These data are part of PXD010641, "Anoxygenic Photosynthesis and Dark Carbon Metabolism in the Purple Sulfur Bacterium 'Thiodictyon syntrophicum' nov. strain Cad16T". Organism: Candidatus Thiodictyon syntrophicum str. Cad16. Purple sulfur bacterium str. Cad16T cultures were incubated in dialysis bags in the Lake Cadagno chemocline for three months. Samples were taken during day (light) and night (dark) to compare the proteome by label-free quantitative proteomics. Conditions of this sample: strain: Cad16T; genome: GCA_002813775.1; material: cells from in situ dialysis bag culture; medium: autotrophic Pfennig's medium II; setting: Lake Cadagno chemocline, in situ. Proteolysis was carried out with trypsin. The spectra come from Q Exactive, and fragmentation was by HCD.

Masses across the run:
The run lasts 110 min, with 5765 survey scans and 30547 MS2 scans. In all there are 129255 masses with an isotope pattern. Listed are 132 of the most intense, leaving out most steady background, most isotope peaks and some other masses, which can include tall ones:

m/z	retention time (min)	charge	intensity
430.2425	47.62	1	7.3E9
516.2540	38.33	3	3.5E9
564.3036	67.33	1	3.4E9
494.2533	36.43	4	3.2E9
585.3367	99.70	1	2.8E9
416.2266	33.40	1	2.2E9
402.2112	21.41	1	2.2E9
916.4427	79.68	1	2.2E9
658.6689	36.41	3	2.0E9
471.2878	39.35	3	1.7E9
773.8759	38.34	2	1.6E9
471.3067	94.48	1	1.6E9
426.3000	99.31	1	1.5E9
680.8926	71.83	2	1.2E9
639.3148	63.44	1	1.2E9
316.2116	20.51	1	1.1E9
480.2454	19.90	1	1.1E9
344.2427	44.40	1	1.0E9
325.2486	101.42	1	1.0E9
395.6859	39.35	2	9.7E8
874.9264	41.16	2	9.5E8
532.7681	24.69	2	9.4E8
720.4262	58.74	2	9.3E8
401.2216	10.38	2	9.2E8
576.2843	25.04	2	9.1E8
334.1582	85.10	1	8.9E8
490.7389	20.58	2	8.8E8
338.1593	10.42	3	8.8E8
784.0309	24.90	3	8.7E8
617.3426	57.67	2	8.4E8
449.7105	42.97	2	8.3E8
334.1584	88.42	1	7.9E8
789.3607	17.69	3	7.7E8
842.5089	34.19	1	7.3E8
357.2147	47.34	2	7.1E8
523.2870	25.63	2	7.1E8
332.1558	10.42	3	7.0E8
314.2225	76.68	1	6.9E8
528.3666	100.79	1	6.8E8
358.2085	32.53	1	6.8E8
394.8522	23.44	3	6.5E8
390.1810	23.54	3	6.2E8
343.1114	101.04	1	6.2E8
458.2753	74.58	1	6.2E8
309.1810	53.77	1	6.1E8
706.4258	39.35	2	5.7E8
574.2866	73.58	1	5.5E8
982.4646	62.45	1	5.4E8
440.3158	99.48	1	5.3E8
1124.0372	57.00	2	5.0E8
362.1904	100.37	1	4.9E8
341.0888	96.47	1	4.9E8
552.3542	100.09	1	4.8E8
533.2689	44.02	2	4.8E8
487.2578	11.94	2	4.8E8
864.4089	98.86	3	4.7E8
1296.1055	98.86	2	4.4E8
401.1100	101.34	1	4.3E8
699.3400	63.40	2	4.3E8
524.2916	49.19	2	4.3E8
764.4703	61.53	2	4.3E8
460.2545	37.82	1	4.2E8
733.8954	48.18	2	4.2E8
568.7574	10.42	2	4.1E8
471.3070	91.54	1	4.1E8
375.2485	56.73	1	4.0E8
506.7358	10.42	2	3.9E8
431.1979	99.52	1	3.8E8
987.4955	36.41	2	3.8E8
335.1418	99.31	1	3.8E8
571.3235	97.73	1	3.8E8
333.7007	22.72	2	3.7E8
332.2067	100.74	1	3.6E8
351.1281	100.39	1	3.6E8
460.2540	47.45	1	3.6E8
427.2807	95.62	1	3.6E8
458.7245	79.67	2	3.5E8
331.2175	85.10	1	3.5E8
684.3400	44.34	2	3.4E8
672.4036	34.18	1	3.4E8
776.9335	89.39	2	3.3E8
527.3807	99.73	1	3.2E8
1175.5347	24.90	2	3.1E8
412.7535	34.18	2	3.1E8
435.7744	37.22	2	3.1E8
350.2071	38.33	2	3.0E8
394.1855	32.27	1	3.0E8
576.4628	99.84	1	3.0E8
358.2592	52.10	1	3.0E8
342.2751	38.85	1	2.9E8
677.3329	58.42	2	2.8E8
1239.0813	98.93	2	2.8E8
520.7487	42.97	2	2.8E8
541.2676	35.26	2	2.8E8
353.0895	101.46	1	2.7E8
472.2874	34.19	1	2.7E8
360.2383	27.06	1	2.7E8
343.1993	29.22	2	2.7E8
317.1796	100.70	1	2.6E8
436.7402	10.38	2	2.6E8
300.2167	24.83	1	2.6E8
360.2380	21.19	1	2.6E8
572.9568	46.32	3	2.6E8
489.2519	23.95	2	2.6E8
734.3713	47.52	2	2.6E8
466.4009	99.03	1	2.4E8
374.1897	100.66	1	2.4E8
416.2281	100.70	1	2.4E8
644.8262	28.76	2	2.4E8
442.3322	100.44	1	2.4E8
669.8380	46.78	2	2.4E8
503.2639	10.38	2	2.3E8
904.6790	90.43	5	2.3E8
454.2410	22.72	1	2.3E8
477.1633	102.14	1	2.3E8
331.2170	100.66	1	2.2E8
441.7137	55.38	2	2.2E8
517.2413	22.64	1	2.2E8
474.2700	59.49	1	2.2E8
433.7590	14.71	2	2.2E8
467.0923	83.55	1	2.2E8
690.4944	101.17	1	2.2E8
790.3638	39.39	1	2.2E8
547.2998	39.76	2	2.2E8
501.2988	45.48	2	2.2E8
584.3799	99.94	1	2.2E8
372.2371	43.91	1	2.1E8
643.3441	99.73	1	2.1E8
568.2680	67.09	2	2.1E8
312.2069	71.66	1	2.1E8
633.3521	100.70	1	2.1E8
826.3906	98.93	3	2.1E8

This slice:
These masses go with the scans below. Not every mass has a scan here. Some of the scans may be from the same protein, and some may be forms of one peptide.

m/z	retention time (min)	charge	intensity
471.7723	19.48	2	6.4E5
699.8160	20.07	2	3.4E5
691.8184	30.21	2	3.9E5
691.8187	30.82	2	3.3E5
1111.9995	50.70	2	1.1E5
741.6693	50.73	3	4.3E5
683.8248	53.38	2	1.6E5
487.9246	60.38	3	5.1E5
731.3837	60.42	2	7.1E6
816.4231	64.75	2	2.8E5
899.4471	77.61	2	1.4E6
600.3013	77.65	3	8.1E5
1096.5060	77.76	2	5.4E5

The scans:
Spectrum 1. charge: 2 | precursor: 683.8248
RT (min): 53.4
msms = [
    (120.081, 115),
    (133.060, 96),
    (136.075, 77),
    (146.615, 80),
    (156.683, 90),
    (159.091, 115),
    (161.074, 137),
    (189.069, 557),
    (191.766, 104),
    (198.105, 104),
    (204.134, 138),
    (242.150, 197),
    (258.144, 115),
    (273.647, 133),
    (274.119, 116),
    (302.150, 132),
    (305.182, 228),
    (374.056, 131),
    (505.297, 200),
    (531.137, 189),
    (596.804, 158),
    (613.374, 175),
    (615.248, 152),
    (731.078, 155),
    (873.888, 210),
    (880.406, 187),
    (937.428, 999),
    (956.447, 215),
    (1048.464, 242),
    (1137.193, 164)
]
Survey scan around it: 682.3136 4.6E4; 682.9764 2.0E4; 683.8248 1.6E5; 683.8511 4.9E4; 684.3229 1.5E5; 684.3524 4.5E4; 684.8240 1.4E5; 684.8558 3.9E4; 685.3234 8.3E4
Match: GMIQGMEDTVTGK
How sure: 0.99
Assigned peaks:
- a(2), 161.074
- b(2), 189.069
- y(2), 204.134
- IQ internal, 242.150
- VTG internal, 258.144
- b(3), 302.150
- y(3), 305.182
- y(5), 505.297
- y(8), 880.406
- y(9), 937.428
- y(10)-NH3, 1048.464

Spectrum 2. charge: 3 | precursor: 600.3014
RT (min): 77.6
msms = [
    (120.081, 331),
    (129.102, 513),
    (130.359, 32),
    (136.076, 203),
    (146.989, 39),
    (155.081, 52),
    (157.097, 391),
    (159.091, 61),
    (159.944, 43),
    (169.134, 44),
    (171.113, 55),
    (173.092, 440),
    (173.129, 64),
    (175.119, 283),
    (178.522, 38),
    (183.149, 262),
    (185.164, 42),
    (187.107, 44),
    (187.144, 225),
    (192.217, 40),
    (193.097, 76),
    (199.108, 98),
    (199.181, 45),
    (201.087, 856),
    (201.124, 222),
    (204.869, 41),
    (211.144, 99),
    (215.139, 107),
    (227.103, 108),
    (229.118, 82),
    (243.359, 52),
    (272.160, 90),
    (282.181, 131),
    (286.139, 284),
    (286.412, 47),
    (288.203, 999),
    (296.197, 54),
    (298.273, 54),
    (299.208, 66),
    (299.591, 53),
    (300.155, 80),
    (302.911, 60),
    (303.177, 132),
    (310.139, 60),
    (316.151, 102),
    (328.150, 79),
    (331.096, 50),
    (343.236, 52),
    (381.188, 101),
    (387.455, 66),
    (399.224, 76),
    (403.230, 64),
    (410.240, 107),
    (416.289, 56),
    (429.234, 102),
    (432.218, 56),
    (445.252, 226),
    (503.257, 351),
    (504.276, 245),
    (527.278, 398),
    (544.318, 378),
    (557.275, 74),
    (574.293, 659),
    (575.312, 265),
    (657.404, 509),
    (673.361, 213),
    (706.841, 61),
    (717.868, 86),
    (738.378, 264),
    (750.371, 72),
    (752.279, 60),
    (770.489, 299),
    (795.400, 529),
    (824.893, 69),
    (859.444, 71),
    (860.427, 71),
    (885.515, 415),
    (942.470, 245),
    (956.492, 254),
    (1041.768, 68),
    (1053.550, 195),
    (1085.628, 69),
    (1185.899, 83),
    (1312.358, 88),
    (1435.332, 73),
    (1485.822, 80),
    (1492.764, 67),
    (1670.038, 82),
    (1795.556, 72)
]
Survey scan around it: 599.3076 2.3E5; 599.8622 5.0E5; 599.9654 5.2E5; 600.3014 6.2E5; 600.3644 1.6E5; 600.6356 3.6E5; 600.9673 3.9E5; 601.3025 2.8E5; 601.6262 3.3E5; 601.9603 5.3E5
Match: AEVPLAQM(+15.99)FGYATDLR with an M+1 precursor
How sure: 0.99
Assigned peaks:
- imm. F, 120.081
- imm. Y, 136.076
- a(2), 173.092
- y(1), 175.119
- b(2), 201.087
- a(3), 272.160
- PLA internal, 282.181
- y(2), 288.203
- b(3), 300.155
- y(3), 403.230
- PLAQ internal, 410.240
- y(4), 504.276
- PLAQM(+15.99) internal, 557.275
- y(5), 575.312
- y(6), 738.378
- y(7), 795.400
- y(8), 942.470

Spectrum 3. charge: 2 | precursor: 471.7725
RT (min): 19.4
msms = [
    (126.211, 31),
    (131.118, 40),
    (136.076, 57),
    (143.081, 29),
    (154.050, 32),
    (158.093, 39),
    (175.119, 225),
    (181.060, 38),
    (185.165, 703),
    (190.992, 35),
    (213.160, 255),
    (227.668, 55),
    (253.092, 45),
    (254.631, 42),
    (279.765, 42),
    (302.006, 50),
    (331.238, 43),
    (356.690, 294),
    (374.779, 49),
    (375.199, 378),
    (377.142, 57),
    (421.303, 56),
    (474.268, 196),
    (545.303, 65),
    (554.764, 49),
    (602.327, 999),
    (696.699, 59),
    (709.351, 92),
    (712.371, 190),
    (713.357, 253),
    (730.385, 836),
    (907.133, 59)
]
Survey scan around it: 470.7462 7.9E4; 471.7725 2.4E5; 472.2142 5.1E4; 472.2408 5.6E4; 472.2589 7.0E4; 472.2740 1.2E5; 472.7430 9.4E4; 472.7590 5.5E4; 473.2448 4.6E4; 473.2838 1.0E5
Match: VLQGAVAER
How sure: 0.99
Assigned peaks:
- y(1)-NH3, 158.093
- y(1), 175.119
- a(2), 185.165
- b(2), 213.160
- y(7)-H2O++, 356.690
- y(3), 375.199
- y(4), 474.268
- y(5), 545.303
- y(6), 602.327
- y(7)-H2O, 712.371
- y(7)-NH3, 713.357
- y(7), 730.385

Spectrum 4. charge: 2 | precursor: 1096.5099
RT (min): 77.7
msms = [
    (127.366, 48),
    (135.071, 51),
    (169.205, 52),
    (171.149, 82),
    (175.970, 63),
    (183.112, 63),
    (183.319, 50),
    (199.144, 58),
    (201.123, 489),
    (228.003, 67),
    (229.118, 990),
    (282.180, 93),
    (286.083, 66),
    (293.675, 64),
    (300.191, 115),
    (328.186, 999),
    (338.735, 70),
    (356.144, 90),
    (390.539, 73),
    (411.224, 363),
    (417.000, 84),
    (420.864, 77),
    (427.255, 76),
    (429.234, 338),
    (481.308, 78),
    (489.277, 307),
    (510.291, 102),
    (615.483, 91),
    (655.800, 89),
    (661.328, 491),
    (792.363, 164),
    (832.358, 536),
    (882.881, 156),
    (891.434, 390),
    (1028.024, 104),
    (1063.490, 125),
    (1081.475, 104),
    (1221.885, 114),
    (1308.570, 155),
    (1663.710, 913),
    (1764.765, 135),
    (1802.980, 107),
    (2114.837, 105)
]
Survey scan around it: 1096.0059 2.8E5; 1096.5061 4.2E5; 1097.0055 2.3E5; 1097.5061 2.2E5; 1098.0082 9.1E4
Match: VEVVTPEENMGDVMGDLNSR with an M+1 precursor
How sure: 0.99
Assigned peaks:
- VV-CO internal, 171.149
- VV internal, 199.144
- a(2), 201.123
- b(2), 229.118
- a(3), 300.191
- b(3), 328.186
- PEE internal, 356.144
- b(4), 427.255
- EVVT internal, 429.234
- y(4), 489.277
- b(5)-H2O, 510.291
- y(6), 661.328
- y(7), 792.363
- y(15)++, 832.358
- y(16)++, 882.881
- y(8), 891.434
- y(10), 1063.490
- y(12), 1308.570
- y(15), 1663.710
- y(16), 1764.765

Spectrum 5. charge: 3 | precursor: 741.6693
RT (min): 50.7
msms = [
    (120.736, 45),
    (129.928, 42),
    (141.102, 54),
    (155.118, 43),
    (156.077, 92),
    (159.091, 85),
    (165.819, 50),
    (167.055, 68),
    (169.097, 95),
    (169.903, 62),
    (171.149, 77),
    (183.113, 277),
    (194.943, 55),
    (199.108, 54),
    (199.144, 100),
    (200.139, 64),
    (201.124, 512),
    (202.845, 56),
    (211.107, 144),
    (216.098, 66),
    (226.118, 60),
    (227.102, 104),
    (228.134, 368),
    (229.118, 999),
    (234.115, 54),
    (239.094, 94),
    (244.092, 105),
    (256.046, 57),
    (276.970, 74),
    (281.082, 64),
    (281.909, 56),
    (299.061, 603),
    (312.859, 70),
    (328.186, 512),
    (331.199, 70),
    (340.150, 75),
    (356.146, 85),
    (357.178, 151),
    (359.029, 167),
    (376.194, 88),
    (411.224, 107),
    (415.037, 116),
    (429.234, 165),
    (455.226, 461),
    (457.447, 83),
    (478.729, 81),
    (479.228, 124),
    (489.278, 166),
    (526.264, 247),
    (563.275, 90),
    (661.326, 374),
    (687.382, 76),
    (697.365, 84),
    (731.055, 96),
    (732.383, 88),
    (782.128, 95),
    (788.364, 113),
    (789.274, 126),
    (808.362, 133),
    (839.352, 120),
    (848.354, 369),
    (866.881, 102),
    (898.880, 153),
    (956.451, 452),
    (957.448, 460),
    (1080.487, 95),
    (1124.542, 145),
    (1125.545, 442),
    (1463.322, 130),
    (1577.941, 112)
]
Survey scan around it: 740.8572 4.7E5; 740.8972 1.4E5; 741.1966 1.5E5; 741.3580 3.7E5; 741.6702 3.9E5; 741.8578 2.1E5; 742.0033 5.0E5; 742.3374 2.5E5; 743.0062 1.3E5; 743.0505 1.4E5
Match: VEVVTPEENM(+15.99)GDVM(+15.99)GDLNSR
How sure: 0.90
Assigned peaks:
- a(2), 201.124
- b(2)-H2O, 211.107
- b(2), 229.118
- b(3), 328.186
- PEE internal, 356.146
- y(3), 376.194
- EVVT internal, 429.234
- y(4), 489.278
- y(6), 661.326
- y(7), 808.362
- y(15)-H2O++, 839.352
- y(15)++, 848.354
- y(16)-CH4SO++, 866.881
- y(16)++, 898.880

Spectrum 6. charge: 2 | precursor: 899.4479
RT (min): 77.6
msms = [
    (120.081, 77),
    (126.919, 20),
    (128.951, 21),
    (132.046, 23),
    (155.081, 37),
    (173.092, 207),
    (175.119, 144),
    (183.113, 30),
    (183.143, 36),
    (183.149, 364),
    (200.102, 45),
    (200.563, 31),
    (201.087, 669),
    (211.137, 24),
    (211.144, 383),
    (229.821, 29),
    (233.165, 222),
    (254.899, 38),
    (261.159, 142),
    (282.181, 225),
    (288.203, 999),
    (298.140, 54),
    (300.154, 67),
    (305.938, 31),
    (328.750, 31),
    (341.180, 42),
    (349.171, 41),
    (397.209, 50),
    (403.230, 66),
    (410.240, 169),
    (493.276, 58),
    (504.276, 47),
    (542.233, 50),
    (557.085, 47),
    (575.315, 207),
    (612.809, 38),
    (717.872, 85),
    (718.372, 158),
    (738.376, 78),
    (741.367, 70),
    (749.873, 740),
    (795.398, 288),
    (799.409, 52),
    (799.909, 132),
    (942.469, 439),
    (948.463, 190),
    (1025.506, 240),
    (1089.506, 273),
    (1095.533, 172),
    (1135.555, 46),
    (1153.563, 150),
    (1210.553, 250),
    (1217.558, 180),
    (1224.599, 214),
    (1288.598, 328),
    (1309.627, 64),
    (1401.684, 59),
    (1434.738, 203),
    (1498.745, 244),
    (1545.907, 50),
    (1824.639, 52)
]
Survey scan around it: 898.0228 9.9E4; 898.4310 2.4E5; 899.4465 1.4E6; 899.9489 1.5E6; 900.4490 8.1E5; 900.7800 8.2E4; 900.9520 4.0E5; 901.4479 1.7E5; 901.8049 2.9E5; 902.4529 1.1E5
Match: AEVPLAQM(+15.99)FGYATDLR
How sure: 0.99
Assigned peaks:
- imm. F, 120.081
- a(2), 173.092
- y(1), 175.119
- PL-CO internal, 183.149
- AQ internal, 200.102
- b(2), 201.087
- PL internal, 211.144
- PLA internal, 282.181
- y(2), 288.203
- b(3), 300.154
- b(4), 397.209
- y(3), 403.230
- PLAQ internal, 410.240
- y(4), 504.276
- y(5), 575.315
- y(13)-CH4SO++, 717.872
- y(6), 738.376
- y(13)++, 749.873
- y(7), 795.398
- y(14)++, 799.409
- y(8), 942.469
- y(9)-CH4SO, 1025.506
- y(9), 1089.506
- y(10)-CH4SO, 1153.563
- y(10), 1217.558
- y(11)-CH4SO, 1224.599
- y(11), 1288.598
- y(12), 1401.684
- y(13)-CH4SO, 1434.738
- y(13), 1498.745

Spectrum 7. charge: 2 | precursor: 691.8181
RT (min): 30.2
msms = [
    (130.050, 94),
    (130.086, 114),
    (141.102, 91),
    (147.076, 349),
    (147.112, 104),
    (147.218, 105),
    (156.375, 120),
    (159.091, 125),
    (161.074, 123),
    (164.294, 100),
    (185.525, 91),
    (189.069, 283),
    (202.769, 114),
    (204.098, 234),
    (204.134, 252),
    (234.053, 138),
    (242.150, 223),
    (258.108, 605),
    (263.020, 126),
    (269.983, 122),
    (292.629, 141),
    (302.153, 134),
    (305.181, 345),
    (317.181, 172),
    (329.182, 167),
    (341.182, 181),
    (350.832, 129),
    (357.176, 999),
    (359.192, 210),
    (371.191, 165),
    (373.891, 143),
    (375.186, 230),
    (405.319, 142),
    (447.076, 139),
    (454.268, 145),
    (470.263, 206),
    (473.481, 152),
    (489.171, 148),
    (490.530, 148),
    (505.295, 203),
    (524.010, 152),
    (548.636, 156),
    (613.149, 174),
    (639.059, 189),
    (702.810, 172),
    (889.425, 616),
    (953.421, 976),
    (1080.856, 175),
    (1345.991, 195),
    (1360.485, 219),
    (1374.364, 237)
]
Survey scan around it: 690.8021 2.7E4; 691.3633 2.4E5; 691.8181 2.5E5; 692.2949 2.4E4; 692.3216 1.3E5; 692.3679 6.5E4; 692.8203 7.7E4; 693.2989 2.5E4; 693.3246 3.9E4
Against scan 1, the neutral mass is about 15.99 Da heavier. The peaks in common include that scan's b(2), b(3), y(2), y(3) and y(5). Moved by the same mass: that scan's y(9) to 953.421.
Match: GMIQGM(+15.99)EDTVTGK
How sure: 0.99
Assigned peaks:
- y(1)-NH3, 130.086
- y(1), 147.112
- a(2), 161.074
- b(2), 189.069
- y(2), 204.134
- b(3), 302.153
- y(3), 305.181
- TVTG internal, 359.192
- y(7)++, 375.186
- y(5), 505.295
- y(9)-CH4SO, 889.425
- y(9), 953.421

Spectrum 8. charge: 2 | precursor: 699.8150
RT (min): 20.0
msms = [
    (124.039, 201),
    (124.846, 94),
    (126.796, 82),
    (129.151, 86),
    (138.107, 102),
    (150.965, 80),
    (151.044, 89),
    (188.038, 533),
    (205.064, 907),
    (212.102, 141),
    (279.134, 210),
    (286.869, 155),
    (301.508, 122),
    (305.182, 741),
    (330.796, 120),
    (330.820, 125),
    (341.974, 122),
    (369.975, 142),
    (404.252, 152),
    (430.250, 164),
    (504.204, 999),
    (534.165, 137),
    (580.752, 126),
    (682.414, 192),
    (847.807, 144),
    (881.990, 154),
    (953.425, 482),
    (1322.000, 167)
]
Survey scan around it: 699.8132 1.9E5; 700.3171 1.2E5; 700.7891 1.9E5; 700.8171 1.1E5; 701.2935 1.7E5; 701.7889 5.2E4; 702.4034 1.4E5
Against scan 7, the neutral mass is about 15.99 Da heavier. The peaks in common include that scan's y(3) and y(9). Moved by the same mass: that scan's b(2) to 205.064.
Match: GM(+15.99)IQGM(+15.99)EDTVTGK
How sure: 0.90
Assigned peaks:
- b(2), 205.064
- y(3), 305.182
- y(4), 404.252
- y(9), 953.425

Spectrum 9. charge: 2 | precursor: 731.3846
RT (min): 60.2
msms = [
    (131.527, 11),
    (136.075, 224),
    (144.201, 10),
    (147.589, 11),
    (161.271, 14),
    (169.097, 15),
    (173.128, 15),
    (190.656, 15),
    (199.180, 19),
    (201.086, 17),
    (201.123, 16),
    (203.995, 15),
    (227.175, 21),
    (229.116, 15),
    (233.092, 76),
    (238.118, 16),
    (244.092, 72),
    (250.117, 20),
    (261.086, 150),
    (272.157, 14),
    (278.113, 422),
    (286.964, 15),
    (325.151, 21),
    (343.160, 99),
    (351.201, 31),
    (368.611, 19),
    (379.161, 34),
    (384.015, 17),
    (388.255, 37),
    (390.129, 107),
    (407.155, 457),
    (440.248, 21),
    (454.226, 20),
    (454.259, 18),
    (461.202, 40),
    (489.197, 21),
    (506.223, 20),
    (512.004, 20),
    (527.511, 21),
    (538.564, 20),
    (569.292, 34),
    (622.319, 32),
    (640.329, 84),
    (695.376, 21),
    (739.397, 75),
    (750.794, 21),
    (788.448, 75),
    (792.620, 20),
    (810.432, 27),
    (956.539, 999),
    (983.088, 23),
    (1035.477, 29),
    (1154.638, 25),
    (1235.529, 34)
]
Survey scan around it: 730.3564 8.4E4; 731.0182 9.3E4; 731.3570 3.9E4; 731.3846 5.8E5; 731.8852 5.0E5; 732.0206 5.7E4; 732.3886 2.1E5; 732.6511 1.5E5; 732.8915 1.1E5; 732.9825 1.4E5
Match: YNEVPASIAEAVAK
How sure: 0.90
Assigned peaks:
- imm. Y, 136.075
- PA internal, 169.097
- AE internal, 201.086
- y(2)-NH3, 201.123
- EV internal, 229.116
- NE internal, 244.092
- a(2), 250.117
- b(2)-NH3, 261.086
- ASI internal, 272.157
- b(2), 278.113
- NEV-H2O internal, 325.151
- NEV internal, 343.160
- a(3), 379.161
- y(4), 388.255
- b(3)-NH3, 390.129
- b(3), 407.155
- PASIA internal, 440.248
- b(4)-NH3, 489.197
- b(4), 506.223
- PASIAE internal, 569.292
- y(8), 788.448
- y(10), 956.539

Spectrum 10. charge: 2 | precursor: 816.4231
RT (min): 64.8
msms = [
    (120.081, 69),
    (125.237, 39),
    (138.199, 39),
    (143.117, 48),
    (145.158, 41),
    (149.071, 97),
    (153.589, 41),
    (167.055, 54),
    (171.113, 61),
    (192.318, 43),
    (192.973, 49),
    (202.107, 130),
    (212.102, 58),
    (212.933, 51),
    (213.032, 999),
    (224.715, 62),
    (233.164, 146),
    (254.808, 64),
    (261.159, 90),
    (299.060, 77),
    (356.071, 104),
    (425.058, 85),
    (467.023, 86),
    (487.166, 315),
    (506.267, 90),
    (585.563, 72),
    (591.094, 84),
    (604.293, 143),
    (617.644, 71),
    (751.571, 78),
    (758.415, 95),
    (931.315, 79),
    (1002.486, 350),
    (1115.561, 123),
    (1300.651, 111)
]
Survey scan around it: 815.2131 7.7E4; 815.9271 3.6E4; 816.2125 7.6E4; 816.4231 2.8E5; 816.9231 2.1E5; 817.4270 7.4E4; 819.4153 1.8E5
Match: IFAGQLDEAQAAIER
How sure: 0.90
Assigned peaks:
- imm. F, 120.081
- a(2), 233.164
- b(2), 261.159
- y(7), 758.415
- y(9), 1002.486
- y(10), 1115.561
- y(12), 1300.651

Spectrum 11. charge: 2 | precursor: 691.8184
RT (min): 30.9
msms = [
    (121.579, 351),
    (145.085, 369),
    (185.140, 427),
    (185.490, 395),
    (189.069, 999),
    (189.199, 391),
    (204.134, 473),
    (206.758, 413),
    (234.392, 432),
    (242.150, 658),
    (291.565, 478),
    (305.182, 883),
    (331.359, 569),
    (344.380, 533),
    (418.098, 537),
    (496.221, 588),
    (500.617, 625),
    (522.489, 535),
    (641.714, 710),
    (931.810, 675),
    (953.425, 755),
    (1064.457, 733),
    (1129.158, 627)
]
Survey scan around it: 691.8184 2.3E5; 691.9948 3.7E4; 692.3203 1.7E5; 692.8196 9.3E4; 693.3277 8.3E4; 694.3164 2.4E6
The same precursor as scan 7. The peaks in common include that scan's b(2), y(2), y(3) and y(9).
Match: GMIQGM(+15.99)EDTVTGK
How sure: 0.90
Assigned peaks:
- b(2), 189.069
- y(2), 204.134
- y(3), 305.182
- y(9), 953.425
- y(10)-NH3, 1064.457

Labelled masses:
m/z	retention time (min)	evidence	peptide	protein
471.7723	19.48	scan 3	VLQGAVAER	cysG
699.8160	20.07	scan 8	GM(+15.99)IQGM(+15.99)EDTVTGK	fusA
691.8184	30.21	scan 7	GMIQGM(+15.99)EDTVTGK	fusA
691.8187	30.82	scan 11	GMIQGM(+15.99)EDTVTGK	fusA
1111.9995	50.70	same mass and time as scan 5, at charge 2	VEVVTPEENM(+15.99)GDVM(+15.99)GDLNSR	fusA
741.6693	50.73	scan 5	VEVVTPEENM(+15.99)GDVM(+15.99)GDLNSR	fusA
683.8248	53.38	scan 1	GMIQGMEDTVTGK	fusA
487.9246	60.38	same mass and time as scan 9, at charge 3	YNEVPASIAEAVAK	fusA
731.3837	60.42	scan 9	YNEVPASIAEAVAK	fusA
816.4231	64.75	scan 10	IFAGQLDEAQAAIER	cysG
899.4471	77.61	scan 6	AEVPLAQM(+15.99)FGYATDLR	fusA
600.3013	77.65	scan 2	AEVPLAQM(+15.99)FGYATDLR with an M+1 precursor	fusA
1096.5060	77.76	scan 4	VEVVTPEENMGDVMGDLNSR with an M+1 precursor	fusA

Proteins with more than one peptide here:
- Scans 1, 2, 4, 5, 6, 7, 8, 9 and 11: 4 peptides of Elongation factor G (fusA, A0A2K8UDK0, Candidatus Thiodictyon). These scans cover residues 615-634, 636-648, 652-667 and 683-696 of its 698 residues.
- Scans 3 and 10: 2 peptides of Siroheme synthase (cysG, A0A2K8UAH1, Candidatus Thiodictyon). These scans cover residues 182-205 of its 476 residues.